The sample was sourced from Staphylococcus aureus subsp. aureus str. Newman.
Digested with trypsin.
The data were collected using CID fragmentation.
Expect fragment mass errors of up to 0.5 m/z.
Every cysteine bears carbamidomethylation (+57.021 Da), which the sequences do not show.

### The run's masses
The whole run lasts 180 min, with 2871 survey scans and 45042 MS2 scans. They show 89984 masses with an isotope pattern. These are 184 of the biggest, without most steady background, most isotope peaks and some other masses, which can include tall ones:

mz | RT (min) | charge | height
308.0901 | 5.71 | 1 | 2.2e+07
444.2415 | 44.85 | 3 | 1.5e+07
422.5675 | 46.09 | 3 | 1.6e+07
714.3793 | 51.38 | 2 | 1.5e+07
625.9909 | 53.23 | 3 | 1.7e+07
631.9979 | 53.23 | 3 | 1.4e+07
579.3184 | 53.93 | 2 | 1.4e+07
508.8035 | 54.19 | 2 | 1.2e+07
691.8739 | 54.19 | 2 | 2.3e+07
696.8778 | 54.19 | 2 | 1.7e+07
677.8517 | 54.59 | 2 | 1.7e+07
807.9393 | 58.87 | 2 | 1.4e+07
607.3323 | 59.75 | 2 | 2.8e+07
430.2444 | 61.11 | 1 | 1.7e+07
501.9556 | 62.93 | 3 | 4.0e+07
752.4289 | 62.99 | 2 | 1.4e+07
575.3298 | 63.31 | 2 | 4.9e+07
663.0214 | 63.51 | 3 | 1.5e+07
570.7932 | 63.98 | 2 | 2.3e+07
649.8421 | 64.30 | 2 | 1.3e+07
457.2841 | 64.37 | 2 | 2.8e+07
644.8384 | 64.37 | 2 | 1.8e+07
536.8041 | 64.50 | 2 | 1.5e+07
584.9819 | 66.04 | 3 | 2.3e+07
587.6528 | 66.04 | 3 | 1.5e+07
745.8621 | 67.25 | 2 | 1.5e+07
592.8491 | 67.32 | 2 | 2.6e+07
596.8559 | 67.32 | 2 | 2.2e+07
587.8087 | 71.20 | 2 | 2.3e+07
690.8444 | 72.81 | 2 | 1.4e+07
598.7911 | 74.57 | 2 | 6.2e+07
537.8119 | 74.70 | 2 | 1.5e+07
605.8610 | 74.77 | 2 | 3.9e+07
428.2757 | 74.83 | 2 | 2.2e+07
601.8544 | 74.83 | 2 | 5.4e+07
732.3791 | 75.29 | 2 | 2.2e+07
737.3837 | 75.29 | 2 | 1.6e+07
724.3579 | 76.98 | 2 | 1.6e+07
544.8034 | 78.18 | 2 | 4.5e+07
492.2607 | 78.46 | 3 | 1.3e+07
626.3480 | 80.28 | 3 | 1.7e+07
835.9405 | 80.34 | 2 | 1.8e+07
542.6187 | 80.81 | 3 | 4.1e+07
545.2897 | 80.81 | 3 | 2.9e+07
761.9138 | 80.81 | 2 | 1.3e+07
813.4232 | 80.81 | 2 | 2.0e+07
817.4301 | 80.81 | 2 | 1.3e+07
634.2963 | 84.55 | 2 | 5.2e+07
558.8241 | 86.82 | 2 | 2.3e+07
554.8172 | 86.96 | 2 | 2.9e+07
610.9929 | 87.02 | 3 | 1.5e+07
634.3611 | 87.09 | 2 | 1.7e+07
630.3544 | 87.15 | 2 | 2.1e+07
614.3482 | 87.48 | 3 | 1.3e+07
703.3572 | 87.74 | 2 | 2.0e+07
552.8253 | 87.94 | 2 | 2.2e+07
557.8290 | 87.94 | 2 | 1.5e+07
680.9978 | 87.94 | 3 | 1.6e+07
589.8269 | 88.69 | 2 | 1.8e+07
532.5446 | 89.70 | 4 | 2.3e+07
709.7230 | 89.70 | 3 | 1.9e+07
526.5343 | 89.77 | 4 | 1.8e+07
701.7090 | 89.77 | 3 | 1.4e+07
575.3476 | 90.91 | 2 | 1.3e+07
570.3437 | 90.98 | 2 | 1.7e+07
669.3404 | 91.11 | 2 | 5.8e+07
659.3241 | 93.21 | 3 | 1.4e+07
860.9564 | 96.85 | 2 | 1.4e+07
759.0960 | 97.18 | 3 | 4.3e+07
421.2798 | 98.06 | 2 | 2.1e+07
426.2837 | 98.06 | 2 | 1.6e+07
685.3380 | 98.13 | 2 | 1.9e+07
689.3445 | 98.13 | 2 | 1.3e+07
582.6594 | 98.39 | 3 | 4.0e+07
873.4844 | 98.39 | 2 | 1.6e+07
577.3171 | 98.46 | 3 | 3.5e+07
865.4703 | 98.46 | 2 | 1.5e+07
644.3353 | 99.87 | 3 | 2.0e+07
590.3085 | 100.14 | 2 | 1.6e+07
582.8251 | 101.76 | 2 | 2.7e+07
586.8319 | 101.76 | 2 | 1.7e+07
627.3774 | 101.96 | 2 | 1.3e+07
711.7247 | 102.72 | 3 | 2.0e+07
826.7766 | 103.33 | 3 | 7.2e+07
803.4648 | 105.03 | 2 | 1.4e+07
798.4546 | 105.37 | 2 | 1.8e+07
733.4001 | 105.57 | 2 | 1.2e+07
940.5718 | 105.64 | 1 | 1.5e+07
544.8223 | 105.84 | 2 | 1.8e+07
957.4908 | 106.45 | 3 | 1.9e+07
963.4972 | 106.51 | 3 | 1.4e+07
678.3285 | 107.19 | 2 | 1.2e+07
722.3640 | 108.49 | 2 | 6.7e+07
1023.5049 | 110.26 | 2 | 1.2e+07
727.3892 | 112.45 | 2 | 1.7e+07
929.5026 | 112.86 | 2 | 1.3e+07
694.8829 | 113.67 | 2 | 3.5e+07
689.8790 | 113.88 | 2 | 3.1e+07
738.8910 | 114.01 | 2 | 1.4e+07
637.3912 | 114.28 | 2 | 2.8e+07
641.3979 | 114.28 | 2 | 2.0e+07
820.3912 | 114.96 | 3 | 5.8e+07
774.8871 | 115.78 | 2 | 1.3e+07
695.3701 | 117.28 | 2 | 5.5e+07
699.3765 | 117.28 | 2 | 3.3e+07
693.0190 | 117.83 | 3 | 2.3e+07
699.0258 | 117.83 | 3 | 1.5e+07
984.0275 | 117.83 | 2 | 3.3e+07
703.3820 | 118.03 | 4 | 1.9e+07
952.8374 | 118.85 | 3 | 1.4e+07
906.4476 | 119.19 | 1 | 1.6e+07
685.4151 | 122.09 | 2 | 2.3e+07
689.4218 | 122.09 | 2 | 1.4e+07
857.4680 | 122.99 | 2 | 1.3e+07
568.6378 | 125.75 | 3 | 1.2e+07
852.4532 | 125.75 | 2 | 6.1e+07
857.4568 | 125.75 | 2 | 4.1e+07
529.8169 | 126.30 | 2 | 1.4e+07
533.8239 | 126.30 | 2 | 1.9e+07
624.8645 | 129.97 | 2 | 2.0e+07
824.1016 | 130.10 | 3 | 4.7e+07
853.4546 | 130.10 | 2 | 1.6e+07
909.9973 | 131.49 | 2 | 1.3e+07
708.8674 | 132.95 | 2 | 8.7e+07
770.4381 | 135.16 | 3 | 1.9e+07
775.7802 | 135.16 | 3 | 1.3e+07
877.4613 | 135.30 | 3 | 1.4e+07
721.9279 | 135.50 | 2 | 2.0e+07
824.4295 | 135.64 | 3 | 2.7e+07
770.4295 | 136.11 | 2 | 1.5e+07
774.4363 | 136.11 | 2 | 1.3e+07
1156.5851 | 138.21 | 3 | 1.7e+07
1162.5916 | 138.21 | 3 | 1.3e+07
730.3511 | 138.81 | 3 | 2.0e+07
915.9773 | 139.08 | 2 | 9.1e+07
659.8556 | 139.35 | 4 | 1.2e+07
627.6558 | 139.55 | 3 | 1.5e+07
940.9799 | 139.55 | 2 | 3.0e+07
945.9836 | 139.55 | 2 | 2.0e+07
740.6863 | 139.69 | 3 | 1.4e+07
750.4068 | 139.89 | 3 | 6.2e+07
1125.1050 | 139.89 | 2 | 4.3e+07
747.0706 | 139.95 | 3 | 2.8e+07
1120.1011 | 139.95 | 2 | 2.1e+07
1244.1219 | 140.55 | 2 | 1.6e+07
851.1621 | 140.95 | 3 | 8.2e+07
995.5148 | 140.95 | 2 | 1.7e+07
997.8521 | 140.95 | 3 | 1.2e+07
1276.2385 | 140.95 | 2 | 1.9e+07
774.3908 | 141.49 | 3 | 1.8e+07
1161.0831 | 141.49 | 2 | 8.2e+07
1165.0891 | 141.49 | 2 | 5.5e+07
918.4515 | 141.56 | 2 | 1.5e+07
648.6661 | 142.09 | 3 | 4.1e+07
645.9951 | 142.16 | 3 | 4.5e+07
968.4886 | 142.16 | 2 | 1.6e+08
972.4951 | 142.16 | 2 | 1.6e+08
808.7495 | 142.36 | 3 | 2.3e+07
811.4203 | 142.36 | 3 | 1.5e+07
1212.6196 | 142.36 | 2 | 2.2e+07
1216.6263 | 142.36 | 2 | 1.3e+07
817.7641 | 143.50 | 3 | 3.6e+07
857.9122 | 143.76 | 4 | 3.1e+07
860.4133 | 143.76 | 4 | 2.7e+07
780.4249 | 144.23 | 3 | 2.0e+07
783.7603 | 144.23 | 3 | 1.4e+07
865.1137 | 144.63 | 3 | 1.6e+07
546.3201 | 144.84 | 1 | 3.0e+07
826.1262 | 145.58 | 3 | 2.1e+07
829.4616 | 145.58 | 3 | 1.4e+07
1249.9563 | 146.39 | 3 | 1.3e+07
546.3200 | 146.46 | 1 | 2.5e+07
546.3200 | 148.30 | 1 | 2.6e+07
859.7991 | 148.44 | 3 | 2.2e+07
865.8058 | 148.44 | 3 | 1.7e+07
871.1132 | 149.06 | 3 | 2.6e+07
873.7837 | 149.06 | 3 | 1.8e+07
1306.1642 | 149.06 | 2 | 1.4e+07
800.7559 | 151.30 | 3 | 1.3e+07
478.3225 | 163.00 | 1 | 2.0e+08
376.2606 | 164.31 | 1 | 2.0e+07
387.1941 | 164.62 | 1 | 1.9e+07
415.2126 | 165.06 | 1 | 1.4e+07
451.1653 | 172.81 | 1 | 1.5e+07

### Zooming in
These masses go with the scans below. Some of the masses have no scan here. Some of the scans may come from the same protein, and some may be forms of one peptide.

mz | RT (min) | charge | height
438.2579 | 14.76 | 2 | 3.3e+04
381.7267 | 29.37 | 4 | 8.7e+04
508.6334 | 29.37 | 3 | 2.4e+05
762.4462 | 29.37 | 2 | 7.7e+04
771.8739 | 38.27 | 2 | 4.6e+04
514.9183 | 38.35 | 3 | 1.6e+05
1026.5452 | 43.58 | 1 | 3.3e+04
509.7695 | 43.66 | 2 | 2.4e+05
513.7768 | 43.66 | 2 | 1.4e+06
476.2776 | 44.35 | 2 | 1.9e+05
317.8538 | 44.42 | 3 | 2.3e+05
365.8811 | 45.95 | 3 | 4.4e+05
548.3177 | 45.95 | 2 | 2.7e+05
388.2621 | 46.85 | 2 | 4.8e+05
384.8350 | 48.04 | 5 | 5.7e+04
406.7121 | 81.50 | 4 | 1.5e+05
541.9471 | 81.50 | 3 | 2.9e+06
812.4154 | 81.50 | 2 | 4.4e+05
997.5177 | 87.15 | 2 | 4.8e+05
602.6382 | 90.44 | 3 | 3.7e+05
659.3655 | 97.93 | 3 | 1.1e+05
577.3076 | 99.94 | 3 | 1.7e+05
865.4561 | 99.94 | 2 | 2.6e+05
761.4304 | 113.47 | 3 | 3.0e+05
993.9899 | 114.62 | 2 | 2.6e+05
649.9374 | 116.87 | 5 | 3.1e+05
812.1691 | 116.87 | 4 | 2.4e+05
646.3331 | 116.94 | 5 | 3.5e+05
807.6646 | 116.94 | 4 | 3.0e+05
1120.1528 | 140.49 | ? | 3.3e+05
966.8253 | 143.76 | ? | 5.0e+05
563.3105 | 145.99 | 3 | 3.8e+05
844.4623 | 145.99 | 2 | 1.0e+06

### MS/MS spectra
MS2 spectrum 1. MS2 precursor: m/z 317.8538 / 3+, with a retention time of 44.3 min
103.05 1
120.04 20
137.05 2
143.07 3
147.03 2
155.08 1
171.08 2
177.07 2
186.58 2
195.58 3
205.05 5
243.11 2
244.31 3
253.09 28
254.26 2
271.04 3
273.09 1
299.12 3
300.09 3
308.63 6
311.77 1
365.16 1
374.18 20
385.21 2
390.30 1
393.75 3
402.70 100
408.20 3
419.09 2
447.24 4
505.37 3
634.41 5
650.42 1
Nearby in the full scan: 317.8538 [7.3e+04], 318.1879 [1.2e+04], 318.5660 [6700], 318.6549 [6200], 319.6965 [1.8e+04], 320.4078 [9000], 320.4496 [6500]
What it could be:
  FGLEDK[Label:13C(6)15N(2)]VK[Label:13C(6)15N(2)] (prob. 99%)
Explained peaks: 120.04 (immonium F); 137.05 (y1-H2O); 205.05 (b2); 253.09 (y4(2+)); 374.18 (y6(2+)); 393.75 (y7-H2O(2+)); 402.70 (y7(2+)); 447.24 (b4); 505.37 (y4); 634.41 (y5)

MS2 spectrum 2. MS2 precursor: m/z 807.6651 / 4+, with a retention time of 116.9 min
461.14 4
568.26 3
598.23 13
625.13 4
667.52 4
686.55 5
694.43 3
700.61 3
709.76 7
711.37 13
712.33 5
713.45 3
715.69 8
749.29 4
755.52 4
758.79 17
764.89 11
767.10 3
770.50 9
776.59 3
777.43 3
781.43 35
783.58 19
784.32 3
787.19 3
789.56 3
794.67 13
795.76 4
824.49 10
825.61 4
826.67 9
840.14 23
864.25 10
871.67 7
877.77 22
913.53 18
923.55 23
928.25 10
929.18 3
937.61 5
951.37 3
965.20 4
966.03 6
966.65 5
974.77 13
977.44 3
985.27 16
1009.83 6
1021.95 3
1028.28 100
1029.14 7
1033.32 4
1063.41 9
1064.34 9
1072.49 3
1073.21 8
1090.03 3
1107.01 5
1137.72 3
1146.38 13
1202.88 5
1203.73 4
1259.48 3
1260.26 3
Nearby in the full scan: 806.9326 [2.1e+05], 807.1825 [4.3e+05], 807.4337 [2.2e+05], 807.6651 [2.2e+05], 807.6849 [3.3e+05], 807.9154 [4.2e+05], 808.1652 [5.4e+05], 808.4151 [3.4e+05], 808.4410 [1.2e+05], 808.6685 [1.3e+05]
What it could be:
  KLEHQDRIDIPELPEDAGSFLIIHQGEQ (prob. 99%)
Explained peaks: 461.14 (y4); 598.23 (y5); 711.37 (y6); 712.33 (y6 isotope); 715.69 (b19(3+)); 794.67 (b13(2+)); 824.49 (y7); 825.61 (y7 isotope); 826.67 (y22(3+)); 840.14 (b22(3+)); 877.77 (y16(2+) or b23(3+)); 923.55 (b24(3+)); 937.61 (y8); 965.20 (b16(2+)); 1146.38 (b20(2+))

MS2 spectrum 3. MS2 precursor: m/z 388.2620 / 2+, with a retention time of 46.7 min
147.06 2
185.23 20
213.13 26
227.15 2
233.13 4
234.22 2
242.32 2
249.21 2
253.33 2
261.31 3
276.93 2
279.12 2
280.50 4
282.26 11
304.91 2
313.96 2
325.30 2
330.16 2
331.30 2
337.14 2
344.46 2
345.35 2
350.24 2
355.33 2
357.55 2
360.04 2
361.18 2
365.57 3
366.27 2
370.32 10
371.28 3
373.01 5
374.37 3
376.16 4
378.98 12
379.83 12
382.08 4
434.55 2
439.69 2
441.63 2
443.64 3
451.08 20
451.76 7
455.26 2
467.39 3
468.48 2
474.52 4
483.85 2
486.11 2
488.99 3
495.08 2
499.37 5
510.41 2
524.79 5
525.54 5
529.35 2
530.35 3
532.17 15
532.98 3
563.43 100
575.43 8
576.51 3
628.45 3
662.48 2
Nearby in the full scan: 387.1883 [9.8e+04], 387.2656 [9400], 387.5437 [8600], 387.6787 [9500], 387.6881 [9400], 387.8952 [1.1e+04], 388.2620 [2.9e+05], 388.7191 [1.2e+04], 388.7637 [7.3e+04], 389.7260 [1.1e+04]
What it could be: unidentified

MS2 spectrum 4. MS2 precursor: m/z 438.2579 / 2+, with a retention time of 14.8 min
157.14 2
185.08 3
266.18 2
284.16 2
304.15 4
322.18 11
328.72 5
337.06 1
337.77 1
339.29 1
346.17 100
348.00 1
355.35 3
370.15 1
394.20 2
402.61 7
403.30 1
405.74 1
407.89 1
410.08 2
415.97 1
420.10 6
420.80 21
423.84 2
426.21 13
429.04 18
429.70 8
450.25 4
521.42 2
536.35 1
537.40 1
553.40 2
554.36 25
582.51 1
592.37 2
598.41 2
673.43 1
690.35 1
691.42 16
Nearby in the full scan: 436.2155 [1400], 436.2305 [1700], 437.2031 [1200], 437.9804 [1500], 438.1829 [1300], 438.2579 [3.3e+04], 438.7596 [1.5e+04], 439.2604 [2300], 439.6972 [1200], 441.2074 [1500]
What it could be:
  AIHQAAVR[Label:13C(6)15N(4)] (prob. 99%)
Explained peaks: 157.14 (a2); 266.18 (y2-H2O); 304.15 (b3-H2O); 322.18 (b3); 346.17 (y6(2+) or b7(2+)); 355.35 (y3); 426.21 (y4); 429.04 (precursor-H2O(2+)); 450.25 (b4); 521.42 (b5); 554.36 (y5); 592.37 (b6); 691.42 (y6 or b7)

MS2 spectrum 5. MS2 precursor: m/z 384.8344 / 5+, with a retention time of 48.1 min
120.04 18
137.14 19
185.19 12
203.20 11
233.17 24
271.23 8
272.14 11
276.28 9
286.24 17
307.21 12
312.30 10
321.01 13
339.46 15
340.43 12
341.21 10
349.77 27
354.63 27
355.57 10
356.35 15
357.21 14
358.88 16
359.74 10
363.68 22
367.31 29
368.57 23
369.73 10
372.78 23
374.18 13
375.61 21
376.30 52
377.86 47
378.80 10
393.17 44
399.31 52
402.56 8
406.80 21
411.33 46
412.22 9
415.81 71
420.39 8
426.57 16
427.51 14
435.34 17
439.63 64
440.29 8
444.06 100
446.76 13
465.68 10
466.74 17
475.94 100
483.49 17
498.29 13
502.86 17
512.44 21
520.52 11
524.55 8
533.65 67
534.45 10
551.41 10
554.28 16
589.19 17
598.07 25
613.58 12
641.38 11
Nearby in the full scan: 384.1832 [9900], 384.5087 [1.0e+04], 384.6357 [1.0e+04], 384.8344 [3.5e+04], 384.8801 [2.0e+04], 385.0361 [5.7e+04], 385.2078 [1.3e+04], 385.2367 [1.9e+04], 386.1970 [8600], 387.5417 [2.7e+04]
What it could be:
  FIK[Label:13C(6)15N(2)]ESIQTLK[Label:13C(6)15N(2)]PVNDK[Label:13C(6)15N(2)]K[Label:13C(6)15N(2)] (prob. 95%)
Explained peaks: 120.04 (immonium F); 233.17 (a2); 399.31 (y10(3+)); 483.49 (y8(2+)); 533.65 (y9(2+)); 598.07 (y10(2+))

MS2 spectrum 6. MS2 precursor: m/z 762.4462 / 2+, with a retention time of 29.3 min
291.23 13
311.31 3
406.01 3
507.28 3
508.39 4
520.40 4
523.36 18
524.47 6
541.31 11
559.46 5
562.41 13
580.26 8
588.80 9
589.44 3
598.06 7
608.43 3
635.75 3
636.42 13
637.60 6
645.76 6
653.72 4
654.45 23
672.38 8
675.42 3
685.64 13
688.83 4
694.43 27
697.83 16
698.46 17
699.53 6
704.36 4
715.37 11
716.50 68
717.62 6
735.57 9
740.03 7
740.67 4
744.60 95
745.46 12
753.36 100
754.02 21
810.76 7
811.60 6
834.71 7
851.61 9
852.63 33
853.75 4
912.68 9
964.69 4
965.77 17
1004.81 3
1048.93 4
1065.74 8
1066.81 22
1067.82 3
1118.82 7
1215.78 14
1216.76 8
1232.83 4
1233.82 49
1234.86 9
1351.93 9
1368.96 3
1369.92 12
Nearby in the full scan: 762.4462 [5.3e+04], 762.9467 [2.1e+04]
What it could be:
  ESIQTLK[Label:13C(6)15N(2)]PVNDK[Label:13C(6)15N(2)]K[Label:13C(6)15N(2)] (prob. 99%)
Explained peaks: 291.23 (y2); 520.40 (y4); 541.31 (b5-H2O); 559.46 (b5); 598.06 (y10(2+)); 654.45 (b6-H2O); 672.38 (b6); 685.64 (b12(2+)); 716.50 (y6); 717.62 (y6 isotope); 753.36 (precursor-H2O(2+)); 834.71 (y7-H2O); 852.63 (y7); 853.75 (y7 isotope); 965.77 (y8); 1004.81 (b9); 1048.93 (y9-H2O); 1066.81 (y9); 1067.82 (y9 isotope); 1118.82 (b10); 1215.78 (b11-H2O); 1233.82 (b11); 1234.86 (b11 isotope); 1351.93 (b12-H2O); 1369.92 (b12)

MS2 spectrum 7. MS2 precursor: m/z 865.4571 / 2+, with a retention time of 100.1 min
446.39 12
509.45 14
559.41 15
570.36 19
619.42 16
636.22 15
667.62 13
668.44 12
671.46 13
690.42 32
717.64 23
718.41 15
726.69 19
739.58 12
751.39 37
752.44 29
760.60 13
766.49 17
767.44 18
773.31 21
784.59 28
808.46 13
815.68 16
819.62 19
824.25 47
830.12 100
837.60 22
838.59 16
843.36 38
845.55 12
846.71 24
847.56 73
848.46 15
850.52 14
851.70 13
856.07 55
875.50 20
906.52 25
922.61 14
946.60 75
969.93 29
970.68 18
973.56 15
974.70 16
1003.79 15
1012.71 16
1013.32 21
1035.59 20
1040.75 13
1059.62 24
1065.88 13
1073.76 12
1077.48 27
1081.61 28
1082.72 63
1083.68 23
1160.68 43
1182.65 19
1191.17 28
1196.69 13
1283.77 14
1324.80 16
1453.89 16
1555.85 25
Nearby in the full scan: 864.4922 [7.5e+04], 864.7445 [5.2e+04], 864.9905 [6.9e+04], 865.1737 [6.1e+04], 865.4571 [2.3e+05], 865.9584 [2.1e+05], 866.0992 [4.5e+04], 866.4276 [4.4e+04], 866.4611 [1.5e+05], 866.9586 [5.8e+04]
What it could be:
  ANVDAVTLADNSLATVR (prob. 99%)
Explained peaks: 446.39 (y4); 559.41 (y5); 570.36 (b6); 671.46 (b7); 760.60 (y7); 766.49 (b8-H2O); 767.44 (b8-NH3); 784.59 (b8); 830.12 (y16(2+)); 856.07 (precursor-H2O(2+)); 875.50 (y8); 946.60 (y9); 970.68 (b10); 1059.62 (y10); 1160.68 (y11); 1555.85 (b16)

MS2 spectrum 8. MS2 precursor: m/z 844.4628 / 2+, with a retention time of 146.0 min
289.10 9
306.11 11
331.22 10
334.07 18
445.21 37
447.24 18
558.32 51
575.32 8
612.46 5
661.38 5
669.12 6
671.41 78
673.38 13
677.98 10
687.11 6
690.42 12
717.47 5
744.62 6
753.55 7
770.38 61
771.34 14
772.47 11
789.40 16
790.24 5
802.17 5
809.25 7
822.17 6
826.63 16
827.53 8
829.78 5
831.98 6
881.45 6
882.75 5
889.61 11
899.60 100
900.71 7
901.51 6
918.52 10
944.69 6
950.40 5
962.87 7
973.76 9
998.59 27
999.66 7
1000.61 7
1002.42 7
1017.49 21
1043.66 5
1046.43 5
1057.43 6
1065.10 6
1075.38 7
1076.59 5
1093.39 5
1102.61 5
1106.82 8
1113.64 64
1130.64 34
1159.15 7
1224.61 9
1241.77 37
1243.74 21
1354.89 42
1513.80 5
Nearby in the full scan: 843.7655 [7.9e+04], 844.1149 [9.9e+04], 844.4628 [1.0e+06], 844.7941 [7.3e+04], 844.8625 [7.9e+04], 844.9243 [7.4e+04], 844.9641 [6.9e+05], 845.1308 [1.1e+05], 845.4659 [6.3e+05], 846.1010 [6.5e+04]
What it could be:
  WFLQDVEVLINGVR (prob. 99%)
Explained peaks: 306.11 (a2); 331.22 (y3); 334.07 (b2); 445.21 (y4); 447.24 (b3); 558.32 (y5); 575.32 (b4); 671.41 (y6); 673.38 (b5-NH3); 677.98 (y12(2+)); 690.42 (b5); 753.55 (y7-NH3); 770.38 (y7); 789.40 (b6); 790.24 (b6 isotope); 881.45 (y8-H2O); 899.60 (y8); 900.71 (y8 isotope); 918.52 (b7); 998.59 (y9); 999.66 (y9 isotope); 1000.61 (b8-NH3); 1017.49 (b8); 1102.61 (a9); 1113.64 (y10); 1130.64 (b9); 1224.61 (y11-NH3); 1241.77 (y11); 1243.74 (b10); 1354.89 (y12); 1513.80 (b13)

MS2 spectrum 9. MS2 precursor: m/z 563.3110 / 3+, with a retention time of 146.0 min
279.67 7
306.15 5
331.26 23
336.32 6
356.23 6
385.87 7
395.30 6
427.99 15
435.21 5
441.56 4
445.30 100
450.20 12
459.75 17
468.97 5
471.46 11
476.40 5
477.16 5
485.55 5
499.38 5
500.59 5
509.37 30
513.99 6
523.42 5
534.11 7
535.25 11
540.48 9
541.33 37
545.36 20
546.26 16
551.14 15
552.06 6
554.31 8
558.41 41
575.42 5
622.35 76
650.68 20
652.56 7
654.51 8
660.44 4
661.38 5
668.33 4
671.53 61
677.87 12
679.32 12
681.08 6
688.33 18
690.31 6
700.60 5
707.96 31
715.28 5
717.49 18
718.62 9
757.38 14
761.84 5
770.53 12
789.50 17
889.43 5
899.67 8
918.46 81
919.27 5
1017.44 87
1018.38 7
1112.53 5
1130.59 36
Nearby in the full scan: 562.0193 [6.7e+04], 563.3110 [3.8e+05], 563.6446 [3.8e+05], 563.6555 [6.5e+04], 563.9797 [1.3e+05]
Same neutral mass as scan 8, in a different charge state and at about the same time. The peaks in common include that scan's b9, y3, y4, y5, y6, y7, y8 and y12(2+).
What it could be:
  WFLQDVEVLINGVR (prob. 99%)
Explained peaks: 279.67 (y5(2+)); 306.15 (a2); 331.26 (y3); 336.32 (y6(2+)); 385.87 (y7(2+)); 445.30 (y4); 450.20 (y8(2+)); 459.75 (b7(2+)); 509.37 (b8(2+)); 541.33 (y5-NH3); 558.41 (y5); 575.42 (b4); 622.35 (b10(2+)); 654.51 (y6-NH3); 671.53 (y6); 677.87 (y12(2+)); 679.32 (b11(2+)); 690.31 (b5); 707.96 (b12(2+)); 757.38 (b13(2+)); 770.53 (y7); 789.50 (b6); 899.67 (y8); 918.46 (b7); 919.27 (b7 isotope); 1017.44 (b8); 1018.38 (b8 isotope); 1130.59 (b9)

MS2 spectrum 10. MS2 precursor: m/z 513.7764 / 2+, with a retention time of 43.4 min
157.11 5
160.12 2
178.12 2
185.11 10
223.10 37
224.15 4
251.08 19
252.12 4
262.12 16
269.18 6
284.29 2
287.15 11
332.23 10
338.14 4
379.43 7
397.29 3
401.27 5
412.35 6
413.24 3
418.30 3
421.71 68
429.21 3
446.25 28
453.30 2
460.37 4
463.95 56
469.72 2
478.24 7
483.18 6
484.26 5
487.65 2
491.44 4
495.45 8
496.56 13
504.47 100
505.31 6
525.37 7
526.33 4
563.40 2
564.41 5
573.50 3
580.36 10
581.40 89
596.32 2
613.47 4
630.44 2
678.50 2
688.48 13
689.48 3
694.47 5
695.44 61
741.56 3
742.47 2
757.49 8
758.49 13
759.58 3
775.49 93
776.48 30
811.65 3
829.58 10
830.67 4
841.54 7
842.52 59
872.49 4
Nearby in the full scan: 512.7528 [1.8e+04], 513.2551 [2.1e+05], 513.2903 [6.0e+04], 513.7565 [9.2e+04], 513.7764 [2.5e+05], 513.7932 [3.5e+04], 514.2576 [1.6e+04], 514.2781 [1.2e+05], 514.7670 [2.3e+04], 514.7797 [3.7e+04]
What it could be:
  ALFNPSQNK[Label:13C(6)15N(2)] (prob. 99%)
Explained peaks: 157.11 (a2); 185.11 (b2); 269.18 (y2); 332.23 (b3); 397.29 (y3); 418.30 (a4); 421.71 (y7(2+)); 429.21 (b4-NH3); 446.25 (b4); 504.47 (precursor-H2O(2+)); 525.37 (b5-H2O); 563.40 (y5-H2O); 564.41 (y5-NH3); 581.40 (y5); 630.44 (b6); 695.44 (y6); 758.49 (b7); 759.58 (b7 isotope); 842.52 (y7); 872.49 (b8)

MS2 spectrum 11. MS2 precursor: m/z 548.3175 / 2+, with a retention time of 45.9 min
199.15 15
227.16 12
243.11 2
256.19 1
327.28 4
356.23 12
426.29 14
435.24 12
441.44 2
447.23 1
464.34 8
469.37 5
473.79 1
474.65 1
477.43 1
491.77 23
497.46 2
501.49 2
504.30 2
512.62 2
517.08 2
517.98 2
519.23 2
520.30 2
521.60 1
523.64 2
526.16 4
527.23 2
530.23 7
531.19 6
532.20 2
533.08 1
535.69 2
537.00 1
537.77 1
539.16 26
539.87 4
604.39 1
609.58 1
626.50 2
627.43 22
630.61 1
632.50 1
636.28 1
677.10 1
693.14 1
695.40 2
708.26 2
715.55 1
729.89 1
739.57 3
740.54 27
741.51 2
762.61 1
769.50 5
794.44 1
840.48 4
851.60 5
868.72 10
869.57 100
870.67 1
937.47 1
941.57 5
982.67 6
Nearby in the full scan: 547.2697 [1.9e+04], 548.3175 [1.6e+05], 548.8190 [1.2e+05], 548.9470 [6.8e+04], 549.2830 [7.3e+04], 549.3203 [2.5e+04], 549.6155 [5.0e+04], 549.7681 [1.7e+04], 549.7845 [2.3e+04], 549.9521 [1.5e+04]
What it could be:
  IIEIYHATK[Label:13C(6)15N(2)] (prob. 99%)
Explained peaks: 199.15 (a2); 227.16 (b2); 327.28 (y3); 356.23 (b3); 426.29 (y7-H2O(2+)); 435.24 (y7(2+)); 441.44 (a4); 464.34 (y4); 469.37 (b4); 491.77 (y8(2+)); 539.16 (precursor-H2O(2+)); 627.43 (y5); 740.54 (y6); 769.50 (b6); 840.48 (b7); 851.60 (y7-H2O); 869.57 (y7); 870.67 (y7 isotope); 941.57 (b8); 982.67 (y8)

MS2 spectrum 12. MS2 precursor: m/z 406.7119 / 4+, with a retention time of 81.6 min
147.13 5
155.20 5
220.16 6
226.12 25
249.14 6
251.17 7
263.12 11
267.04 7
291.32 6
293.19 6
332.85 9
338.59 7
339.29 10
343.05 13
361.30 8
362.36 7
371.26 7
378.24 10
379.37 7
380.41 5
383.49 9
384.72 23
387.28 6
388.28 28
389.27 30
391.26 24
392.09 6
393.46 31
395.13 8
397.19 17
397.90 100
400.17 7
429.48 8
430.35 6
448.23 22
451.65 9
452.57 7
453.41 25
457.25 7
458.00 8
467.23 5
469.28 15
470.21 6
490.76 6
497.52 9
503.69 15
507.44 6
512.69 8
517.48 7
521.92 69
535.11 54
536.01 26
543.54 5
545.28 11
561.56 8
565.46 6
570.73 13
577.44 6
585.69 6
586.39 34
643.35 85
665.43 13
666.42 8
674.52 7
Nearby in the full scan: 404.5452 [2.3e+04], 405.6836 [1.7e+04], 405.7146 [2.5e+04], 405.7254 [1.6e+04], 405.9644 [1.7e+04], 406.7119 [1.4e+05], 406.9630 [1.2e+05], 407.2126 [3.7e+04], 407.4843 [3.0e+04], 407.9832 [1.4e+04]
What it could be:
  HLDTDR[Label:13C(6)15N(4)]FFENIAK[Label:13C(6)15N(2)] (prob. 99%)
Explained peaks: 155.20 (y1); 226.12 (y2); 251.17 (b2); 339.29 (y3); 448.23 (b7(2+)); 453.41 (y4); 467.23 (b4); 521.92 (y8(2+) or b8(2+)); 586.39 (b9(2+)); 643.35 (b10(2+))

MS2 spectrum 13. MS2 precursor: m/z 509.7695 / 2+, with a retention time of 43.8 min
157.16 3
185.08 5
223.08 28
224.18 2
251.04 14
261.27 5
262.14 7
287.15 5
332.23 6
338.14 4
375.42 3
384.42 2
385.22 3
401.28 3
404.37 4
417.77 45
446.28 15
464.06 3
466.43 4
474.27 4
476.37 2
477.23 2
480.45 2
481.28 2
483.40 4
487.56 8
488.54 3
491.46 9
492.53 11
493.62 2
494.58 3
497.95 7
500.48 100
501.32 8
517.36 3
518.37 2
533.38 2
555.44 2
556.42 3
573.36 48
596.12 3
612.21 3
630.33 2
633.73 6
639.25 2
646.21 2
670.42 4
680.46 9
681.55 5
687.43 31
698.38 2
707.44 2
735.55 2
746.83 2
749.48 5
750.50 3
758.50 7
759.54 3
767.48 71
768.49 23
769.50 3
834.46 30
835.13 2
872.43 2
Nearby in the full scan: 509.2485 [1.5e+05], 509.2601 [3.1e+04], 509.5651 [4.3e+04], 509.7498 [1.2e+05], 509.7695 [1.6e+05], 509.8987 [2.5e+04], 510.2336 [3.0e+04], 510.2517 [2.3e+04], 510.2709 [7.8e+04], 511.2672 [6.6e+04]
Compared with scan 10, the neutral mass is about 8.01 Da lighter. Shared peaks include that scan's b3, b4, b6, b7 and b8. Shifted by that mass, divided by the ion's charge: scan 10's y2 to 261.27, y5 to 573.36, y6 to 687.43, y7 to 834.46, y7(2+) to 417.77.
What it could be:
  ALFNPSQNK (prob. 99%)
Explained peaks: 157.16 (a2); 261.27 (y2); 332.23 (b3); 417.77 (y7(2+)); 446.28 (b4); 476.37 (y4); 500.48 (precursor-H2O(2+)); 555.44 (y5-H2O); 556.42 (y5-NH3); 573.36 (y5); 630.33 (b6); 670.42 (y6-NH3); 687.43 (y6); 758.50 (b7); 759.54 (b7 isotope); 834.46 (y7); 872.43 (b8)

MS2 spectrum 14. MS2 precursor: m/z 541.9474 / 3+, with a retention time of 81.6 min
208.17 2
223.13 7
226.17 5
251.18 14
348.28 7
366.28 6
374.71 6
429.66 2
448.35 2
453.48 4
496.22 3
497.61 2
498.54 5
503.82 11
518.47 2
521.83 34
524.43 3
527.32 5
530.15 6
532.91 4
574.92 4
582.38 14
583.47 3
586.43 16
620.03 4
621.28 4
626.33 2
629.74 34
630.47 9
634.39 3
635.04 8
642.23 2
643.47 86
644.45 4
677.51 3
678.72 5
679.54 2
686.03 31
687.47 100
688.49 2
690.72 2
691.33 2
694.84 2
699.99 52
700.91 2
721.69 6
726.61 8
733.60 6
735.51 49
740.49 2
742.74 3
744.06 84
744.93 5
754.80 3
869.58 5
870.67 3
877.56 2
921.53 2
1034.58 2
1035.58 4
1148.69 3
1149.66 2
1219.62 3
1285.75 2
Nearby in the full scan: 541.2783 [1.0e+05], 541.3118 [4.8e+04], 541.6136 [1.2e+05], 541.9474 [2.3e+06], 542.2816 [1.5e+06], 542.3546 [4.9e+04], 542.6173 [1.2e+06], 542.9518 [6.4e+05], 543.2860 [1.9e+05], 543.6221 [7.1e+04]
Same neutral mass as scan 12, in a different charge state and at about the same time. The peaks in common include scan 12's b2, b9(2+), b10(2+), y2 and y4.
What it could be:
  HLDTDR[Label:13C(6)15N(4)]FFENIAK[Label:13C(6)15N(2)] (prob. 99%)
Explained peaks: 223.13 (a2); 226.17 (y2); 251.18 (b2); 366.28 (b3); 374.71 (b6(2+)); 453.48 (y4); 521.83 (y8(2+) or b8(2+)); 582.38 (y5 or b5); 586.43 (b9(2+)); 629.74 (y10(2+)); 643.47 (b10(2+)); 687.47 (y11(2+)); 699.99 (b11(2+)); 726.61 (b12-H2O(2+)); 735.51 (b12(2+)); 744.06 (y12(2+)); 877.56 (b7-H2O); 1285.75 (b10)

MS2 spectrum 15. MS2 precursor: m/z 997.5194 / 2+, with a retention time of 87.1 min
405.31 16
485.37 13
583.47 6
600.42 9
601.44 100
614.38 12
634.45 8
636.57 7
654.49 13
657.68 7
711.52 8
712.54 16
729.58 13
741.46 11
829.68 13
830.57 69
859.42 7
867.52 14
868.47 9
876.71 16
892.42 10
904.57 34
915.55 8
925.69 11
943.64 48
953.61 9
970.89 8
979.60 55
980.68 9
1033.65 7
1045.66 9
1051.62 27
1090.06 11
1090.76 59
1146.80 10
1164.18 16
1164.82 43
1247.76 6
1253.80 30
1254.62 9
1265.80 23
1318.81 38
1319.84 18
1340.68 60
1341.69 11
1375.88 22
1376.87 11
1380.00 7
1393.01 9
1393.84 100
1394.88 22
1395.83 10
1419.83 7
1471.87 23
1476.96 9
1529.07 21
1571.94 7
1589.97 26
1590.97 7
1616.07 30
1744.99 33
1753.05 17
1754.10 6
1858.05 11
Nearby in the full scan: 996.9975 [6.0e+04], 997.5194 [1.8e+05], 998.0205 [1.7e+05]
What it could be:
  K[Label:13C(6)15N(2)]IESGMSYFITQPVYSK[Label:13C(6)15N(2)] (prob. 99%)
Explained peaks: 405.31 (y3); 583.47 (y5-H2O); 601.44 (y5); 636.57 (b6-H2O); 654.49 (b6); 711.52 (y6-H2O); 712.54 (y6-NH3); 729.58 (y6); 741.46 (b7); 830.57 (y7); 904.57 (b8); 925.69 (y8-H2O); 943.64 (y8); 1033.65 (b9-H2O); 1051.62 (b9); 1090.76 (y9); 1146.80 (b10-H2O); 1164.82 (b10); 1247.76 (b11-H2O); 1253.80 (y10); 1254.62 (y10 isotope); 1265.80 (b11); 1340.68 (y11); 1341.69 (y11 isotope); 1375.88 (b12-H2O); 1376.87 (b12-H2O isotope); 1393.84 (b12); 1394.88 (b12 isotope); 1471.87 (y12); 1529.07 (y13); 1571.94 (b14-H2O); 1589.97 (b14); 1590.97 (b14 isotope); 1616.07 (y14); 1744.99 (y15); 1753.05 (b15); 1754.10 (b15 isotope); 1858.05 (y16)

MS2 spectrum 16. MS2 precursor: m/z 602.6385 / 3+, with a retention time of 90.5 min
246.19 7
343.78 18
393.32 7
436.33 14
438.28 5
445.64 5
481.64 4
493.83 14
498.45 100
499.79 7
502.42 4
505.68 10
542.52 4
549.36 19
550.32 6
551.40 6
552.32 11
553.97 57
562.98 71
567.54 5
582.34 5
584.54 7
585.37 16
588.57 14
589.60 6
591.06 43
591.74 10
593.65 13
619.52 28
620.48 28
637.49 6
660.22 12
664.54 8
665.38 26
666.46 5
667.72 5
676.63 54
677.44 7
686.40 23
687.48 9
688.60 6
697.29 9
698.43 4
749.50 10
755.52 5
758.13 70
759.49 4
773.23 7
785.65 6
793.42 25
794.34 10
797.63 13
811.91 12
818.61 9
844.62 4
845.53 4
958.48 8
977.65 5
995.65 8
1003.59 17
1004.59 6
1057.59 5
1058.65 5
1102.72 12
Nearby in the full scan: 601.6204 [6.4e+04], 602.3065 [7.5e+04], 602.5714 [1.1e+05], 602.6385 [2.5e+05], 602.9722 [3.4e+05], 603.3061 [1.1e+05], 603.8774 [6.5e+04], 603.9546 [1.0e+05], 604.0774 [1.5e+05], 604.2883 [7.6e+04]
What it could be:
  QYYNIEPLVHITCR (prob. 99%)
Explained peaks: 343.78 (y5(2+)); 393.32 (y6(2+)); 436.33 (y3); 438.28 (b3-NH3); 498.45 (y8(2+)); 502.42 (b8-H2O(2+)); 505.68 (y12(3+)); 549.36 (y4); 550.32 (y4 isotope); 553.97 (y9-H2O(2+) or y13-H2O(3+)); 562.98 (y9(2+)); 619.52 (y10(2+)); 620.48 (b10-H2O(2+)); 665.38 (b5-NH3); 666.46 (b5-NH3 isotope); 676.63 (y11(2+)); 686.40 (y5); 687.48 (y5 isotope); 758.13 (y12(2+)); 785.65 (y6); 793.42 (b6-H2O); 794.34 (b6-H2O isotope); 995.65 (y8); 1003.59 (b8-H2O); 1004.59 (b8-H2O isotope)

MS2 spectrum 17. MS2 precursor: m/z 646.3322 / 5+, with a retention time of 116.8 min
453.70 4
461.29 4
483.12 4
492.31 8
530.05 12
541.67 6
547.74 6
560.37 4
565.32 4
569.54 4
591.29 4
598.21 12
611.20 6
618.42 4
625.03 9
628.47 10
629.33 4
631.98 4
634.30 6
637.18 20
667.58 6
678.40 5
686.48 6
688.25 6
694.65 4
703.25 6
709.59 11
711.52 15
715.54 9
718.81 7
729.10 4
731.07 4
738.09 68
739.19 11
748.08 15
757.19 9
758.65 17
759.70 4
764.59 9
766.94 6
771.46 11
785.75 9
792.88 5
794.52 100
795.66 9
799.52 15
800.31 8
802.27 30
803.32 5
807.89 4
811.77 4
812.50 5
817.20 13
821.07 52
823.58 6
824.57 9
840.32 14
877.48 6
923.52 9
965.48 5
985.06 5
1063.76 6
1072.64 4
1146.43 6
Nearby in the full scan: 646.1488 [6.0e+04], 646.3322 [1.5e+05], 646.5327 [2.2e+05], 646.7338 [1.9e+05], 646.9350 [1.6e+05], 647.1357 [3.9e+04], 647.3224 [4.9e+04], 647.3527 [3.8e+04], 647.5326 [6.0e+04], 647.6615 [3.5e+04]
Same neutral mass as scan 2, in a different charge state and at about the same time. Shared peaks include scan 2's b13(2+), b19(3+), b24(3+), y4, y5, y6 and y7.
What it could be:
  KLEHQDRIDIPELPEDAGSFLIIHQGEQ (prob. 90%)
Explained peaks: 461.29 (y4); 598.21 (y5); 618.42 (b5-H2O); 625.03 (b10(2+)); 711.52 (y6); 715.54 (b19(3+)); 738.09 (b12(2+)); 794.52 (b13(2+)); 802.27 (b21(3+)); 821.07 (y15(2+)); 824.57 (y7); 923.52 (b24(3+)); 1072.64 (b19(2+))

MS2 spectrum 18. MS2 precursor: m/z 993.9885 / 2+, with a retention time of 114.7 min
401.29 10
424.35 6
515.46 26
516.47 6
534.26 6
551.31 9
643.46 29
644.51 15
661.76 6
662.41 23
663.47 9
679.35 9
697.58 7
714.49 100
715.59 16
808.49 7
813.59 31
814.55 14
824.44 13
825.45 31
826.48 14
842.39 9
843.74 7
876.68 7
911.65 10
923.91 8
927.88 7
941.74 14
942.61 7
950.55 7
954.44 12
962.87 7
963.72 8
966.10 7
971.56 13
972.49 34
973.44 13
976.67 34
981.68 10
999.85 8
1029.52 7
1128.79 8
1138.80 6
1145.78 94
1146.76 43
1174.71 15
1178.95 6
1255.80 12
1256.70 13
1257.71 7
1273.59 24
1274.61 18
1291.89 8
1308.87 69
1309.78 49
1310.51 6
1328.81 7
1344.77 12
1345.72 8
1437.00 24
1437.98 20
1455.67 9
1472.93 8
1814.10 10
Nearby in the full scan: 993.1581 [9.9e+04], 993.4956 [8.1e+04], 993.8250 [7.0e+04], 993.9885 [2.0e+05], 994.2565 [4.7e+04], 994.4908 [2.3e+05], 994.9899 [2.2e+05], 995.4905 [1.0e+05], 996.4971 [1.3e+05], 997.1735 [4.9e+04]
What it could be:
  YSDNAQYFGQVAQNLIR (prob. 99%)
Explained peaks: 401.29 (y3); 515.46 (y4); 516.47 (y4 isotope); 534.26 (b5-NH3); 551.31 (b5); 643.46 (y5); 644.51 (y5 isotope); 662.41 (b6-NH3); 663.47 (b6-NH3 isotope); 679.35 (b6); 697.58 (y6-NH3); 714.49 (y6); 715.59 (y6 isotope); 813.59 (y7); 824.44 (b7-H2O); 825.45 (b7-NH3); 826.48 (b7-NH3 isotope); 842.39 (b7); 941.74 (y8); 942.61 (y8 isotope); 971.56 (b8-H2O); 972.49 (b8-NH3); 973.44 (b8-NH3 isotope); 981.68 (y9-NH3); 1029.52 (b9-NH3); 1128.79 (y10-NH3); 1145.78 (y10); 1146.76 (y10 isotope); 1174.71 (b10); 1255.80 (b11-H2O); 1256.70 (b11-NH3); 1257.71 (b11-NH3 isotope); 1273.59 (b11); 1274.61 (b11 isotope); 1291.89 (y11-NH3); 1308.87 (y11); 1309.78 (y11 isotope); 1344.77 (b12); 1345.72 (b12 isotope); 1437.00 (y12); 1437.98 (y12 isotope); 1455.67 (b13-NH3); 1472.93 (b13)

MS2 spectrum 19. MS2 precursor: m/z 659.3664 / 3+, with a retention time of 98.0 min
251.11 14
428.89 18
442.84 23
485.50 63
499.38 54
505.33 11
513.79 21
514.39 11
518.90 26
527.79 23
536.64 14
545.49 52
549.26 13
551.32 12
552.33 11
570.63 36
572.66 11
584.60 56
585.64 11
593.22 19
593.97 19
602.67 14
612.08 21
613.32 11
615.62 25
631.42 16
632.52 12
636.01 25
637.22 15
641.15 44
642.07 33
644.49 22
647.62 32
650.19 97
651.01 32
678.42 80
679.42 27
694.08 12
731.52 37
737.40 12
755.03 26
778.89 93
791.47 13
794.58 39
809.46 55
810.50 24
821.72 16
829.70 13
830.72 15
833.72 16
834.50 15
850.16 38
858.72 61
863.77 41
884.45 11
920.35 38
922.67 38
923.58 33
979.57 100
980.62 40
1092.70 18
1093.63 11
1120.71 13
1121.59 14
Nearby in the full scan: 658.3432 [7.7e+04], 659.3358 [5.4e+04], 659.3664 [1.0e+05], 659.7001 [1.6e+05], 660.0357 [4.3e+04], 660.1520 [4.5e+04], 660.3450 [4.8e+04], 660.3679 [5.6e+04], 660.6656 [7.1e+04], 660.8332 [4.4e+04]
What it could be:
  HLNKPFFIGIMPIASYK (prob. 99%)
Explained peaks: 251.11 (b2); 442.84 (b7(2+)); 499.38 (b8(2+)); 518.90 (b9-H2O(2+)); 527.79 (b9(2+)); 584.60 (b10(2+)); 650.19 (b11(2+)); 678.42 (y6); 679.42 (y6 isotope); 694.08 (y12(2+)); 737.40 (b6); 755.03 (b13(2+)); 791.47 (y7-H2O); 809.46 (y7); 810.50 (y7 isotope); 863.77 (y15(2+)); 884.45 (b7); 920.35 (y16(2+)); 922.67 (y8); 979.57 (y9); 980.62 (y9 isotope); 1092.70 (y10); 1093.63 (y10 isotope)

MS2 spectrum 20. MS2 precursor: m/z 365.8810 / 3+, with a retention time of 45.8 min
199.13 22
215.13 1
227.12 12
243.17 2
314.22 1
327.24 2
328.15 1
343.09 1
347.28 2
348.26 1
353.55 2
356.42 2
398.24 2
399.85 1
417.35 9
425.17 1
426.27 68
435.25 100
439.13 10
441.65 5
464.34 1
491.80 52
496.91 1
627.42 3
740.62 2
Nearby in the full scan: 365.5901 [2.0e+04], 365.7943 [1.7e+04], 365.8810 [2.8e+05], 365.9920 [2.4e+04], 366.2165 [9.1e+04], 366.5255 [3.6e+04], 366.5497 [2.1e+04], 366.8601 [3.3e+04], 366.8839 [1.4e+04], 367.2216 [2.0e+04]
Same neutral mass as scan 11, at another charge and at about the same time. The peaks in common include scan 11's b2, b3, y5, y7(2+) and y8(2+).
What it could be:
  IIEIYHATK[Label:13C(6)15N(2)] (prob. 99%)
Explained peaks: 199.13 (a2); 227.12 (b2); 356.42 (b3); 426.27 (y7-H2O(2+)); 435.25 (y7(2+)); 491.80 (y8(2+)); 627.42 (y5)

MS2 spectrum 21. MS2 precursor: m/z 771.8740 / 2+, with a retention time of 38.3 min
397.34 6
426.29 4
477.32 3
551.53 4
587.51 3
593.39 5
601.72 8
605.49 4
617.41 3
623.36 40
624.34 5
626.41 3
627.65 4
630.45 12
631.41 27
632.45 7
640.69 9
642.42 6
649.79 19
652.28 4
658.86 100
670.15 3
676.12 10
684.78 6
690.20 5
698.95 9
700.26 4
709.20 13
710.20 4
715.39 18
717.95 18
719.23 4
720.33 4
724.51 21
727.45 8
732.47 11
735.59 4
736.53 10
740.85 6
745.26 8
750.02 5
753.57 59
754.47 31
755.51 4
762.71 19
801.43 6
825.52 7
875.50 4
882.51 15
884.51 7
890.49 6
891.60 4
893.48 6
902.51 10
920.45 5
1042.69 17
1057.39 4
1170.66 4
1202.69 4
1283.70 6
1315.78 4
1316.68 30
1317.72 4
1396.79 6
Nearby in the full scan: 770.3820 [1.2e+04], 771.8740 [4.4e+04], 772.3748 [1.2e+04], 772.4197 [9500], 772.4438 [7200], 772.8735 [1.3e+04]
What it could be:
  LIGGCCGTTPEHIK (prob. 99%)
Explained peaks: 397.34 (y3); 605.49 (y5-H2O); 623.36 (y5); 624.34 (y5 isotope); 630.45 (y11(2+)); 658.86 (y12(2+)); 698.95 (b13(2+)); 700.26 (b7-H2O); 715.39 (y13(2+)); 724.51 (y6); 762.71 (precursor-H2O(2+)); 801.43 (b8-H2O); 825.52 (y7); 882.51 (y8); 902.51 (b9-H2O); 920.45 (b9); 1042.69 (y9); 1202.69 (y10); 1283.70 (b12); 1316.68 (y12); 1317.72 (y12 isotope); 1396.79 (b13)

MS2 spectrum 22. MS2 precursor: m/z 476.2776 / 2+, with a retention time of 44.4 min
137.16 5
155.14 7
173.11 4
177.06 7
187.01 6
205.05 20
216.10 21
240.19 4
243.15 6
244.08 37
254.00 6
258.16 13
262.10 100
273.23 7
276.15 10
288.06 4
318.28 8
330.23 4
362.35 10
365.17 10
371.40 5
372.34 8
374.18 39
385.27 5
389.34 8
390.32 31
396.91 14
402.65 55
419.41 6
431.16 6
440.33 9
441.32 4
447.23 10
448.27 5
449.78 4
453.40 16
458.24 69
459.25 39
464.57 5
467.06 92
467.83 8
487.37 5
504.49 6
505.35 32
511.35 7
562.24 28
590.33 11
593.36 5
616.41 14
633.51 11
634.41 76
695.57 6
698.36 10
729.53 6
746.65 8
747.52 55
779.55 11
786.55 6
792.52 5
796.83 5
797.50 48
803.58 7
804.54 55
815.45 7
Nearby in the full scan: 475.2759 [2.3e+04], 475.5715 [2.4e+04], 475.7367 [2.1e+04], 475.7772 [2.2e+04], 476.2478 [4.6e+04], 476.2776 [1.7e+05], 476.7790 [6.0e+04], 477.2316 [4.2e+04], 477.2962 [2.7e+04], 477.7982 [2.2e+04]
Same neutral mass as scan 1, in a different charge state and at about the same time. Shared peaks include scan 1's b2, b4, y4, y5, y6(2+) and y7(2+).
What it could be:
  FGLEDK[Label:13C(6)15N(2)]VK[Label:13C(6)15N(2)] (prob. 99%)
Explained peaks: 137.16 (y1-H2O); 155.14 (y1); 177.06 (a2); 187.01 (b2-H2O); 205.05 (b2); 318.28 (b3); 372.34 (y3-H2O); 374.18 (y6(2+)); 390.32 (y3); 402.65 (y7(2+)); 447.23 (b4); 467.06 (precursor-H2O(2+)); 487.37 (y4-H2O); 505.35 (y4); 562.24 (b5); 616.41 (y5-H2O); 634.41 (y5); 698.36 (b6); 729.53 (y6-H2O); 747.52 (y6); 786.55 (y7-H2O); 797.50 (b7); 804.54 (y7)

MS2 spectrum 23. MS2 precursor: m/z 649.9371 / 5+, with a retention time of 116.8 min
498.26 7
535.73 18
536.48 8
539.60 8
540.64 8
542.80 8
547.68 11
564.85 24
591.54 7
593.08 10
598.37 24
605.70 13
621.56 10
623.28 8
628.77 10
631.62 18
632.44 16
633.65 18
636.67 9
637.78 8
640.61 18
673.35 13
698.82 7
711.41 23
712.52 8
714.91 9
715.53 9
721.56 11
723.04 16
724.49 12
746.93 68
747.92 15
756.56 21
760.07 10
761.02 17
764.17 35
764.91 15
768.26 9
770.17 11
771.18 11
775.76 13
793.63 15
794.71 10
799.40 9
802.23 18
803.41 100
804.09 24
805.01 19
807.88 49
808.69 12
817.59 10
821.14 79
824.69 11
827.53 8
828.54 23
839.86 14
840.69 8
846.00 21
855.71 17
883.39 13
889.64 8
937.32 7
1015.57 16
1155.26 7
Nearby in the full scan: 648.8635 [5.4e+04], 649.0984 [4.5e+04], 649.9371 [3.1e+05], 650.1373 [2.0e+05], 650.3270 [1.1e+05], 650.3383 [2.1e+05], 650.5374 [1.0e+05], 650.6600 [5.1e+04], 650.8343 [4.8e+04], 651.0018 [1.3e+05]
Relative to scan 2, the neutral mass is about 18.02 Da heavier. Recurring here: that scan's y5, y6 and y8. Moved by the same mass, divided by the ion's charge: scan 2's b13(2+) to 803.41, b20(2+) to 1155.26.
What it could be:
  K[Label:13C(6)15N(2)]LEHQDR[Label:13C(6)15N(4)]IDIPELPEDAGSFLIIHQGEQ (prob. 90%)
Explained peaks: 498.26 (b4-H2O); 542.80 (y9(2+)); 598.37 (y5); 711.41 (y6); 712.52 (y6 isotope); 746.93 (b12(2+)); 803.41 (b13(2+)); 821.14 (y15(2+)); 937.32 (y8); 1155.26 (b20(2+))

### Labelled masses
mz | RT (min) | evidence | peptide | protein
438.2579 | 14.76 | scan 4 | AIHQAAVR[Label:13C(6)15N(4)] | metH
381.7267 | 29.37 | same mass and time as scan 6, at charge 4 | ESIQTLK[Label:13C(6)15N(2)]PVNDK[Label:13C(6)15N(2)]K[Label:13C(6)15N(2)] | metH
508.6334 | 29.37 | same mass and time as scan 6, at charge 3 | ESIQTLK[Label:13C(6)15N(2)]PVNDK[Label:13C(6)15N(2)]K[Label:13C(6)15N(2)] | metH
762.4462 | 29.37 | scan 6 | ESIQTLK[Label:13C(6)15N(2)]PVNDK[Label:13C(6)15N(2)]K[Label:13C(6)15N(2)] | metH
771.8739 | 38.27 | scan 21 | LIGGCCGTTPEHIK | metH
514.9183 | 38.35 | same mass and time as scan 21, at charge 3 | LIGGCCGTTPEHIK | metH
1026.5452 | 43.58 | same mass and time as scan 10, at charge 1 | ALFNPSQNK[Label:13C(6)15N(2)] | metH
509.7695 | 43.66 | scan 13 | ALFNPSQNK | metH
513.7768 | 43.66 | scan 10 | ALFNPSQNK[Label:13C(6)15N(2)] | metH
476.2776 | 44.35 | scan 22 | FGLEDK[Label:13C(6)15N(2)]VK[Label:13C(6)15N(2)] | metH
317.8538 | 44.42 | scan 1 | FGLEDK[Label:13C(6)15N(2)]VK[Label:13C(6)15N(2)] | metH
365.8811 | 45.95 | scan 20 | IIEIYHATK[Label:13C(6)15N(2)] | metH
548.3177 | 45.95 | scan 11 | IIEIYHATK[Label:13C(6)15N(2)] | metH
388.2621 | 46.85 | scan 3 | unlabelled | -
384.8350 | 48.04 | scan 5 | FIK[Label:13C(6)15N(2)]ESIQTLK[Label:13C(6)15N(2)]PVNDK[Label:13C(6)15N(2)]K[Label:13C(6)15N(2)] | metH
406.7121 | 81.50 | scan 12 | HLDTDR[Label:13C(6)15N(4)]FFENIAK[Label:13C(6)15N(2)] | metH
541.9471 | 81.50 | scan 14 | HLDTDR[Label:13C(6)15N(4)]FFENIAK[Label:13C(6)15N(2)] | metH
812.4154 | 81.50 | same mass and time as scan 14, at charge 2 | HLDTDR[Label:13C(6)15N(4)]FFENIAK[Label:13C(6)15N(2)] | metH
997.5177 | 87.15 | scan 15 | K[Label:13C(6)15N(2)]IESGMSYFITQPVYSK[Label:13C(6)15N(2)] | metH
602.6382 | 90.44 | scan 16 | QYYNIEPLVHITCR | metH
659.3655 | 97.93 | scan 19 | HLNKPFFIGIMPIASYK | metH
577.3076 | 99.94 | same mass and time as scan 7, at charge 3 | ANVDAVTLADNSLATVR | metH
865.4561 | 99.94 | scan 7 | ANVDAVTLADNSLATVR | metH
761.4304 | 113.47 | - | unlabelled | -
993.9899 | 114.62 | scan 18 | YSDNAQYFGQVAQNLIR | metH
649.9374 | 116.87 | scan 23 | K[Label:13C(6)15N(2)]LEHQDR[Label:13C(6)15N(4)]IDIPELPEDAGSFLIIHQGEQ | rapA
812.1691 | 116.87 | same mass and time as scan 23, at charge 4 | K[Label:13C(6)15N(2)]LEHQDR[Label:13C(6)15N(4)]IDIPELPEDAGSFLIIHQGEQ | rapA
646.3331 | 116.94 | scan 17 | KLEHQDRIDIPELPEDAGSFLIIHQGEQ | rapA
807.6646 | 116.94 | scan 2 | KLEHQDRIDIPELPEDAGSFLIIHQGEQ | rapA
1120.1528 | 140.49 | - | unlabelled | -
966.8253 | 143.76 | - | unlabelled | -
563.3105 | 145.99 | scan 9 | WFLQDVEVLINGVR | rapA
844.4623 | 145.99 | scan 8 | WFLQDVEVLINGVR | rapA

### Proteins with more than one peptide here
- Scans 1, 4, 5, 6, 7, 10, 11, 12, 13, 14, 15, 16, 18, 19, 20, 21 and 22: 13 peptides of 5-methyltetrahydrofolate-homocysteine methyltransferase (metH, A0A0H3KAS5). These scans cover residues 73-88, 242-258, 263-292, 300-308, 332-344, 348-364, 376-389, 485-501 and 504-529 of its 613 residues.
- Scans 2, 8, 9, 17 and 23: 2 peptides of RNA binding protein involved in ribosome maturation (rapA, A0A7I0YLW8). These scans cover residues 31-44 and 51-78 of its 78 residues.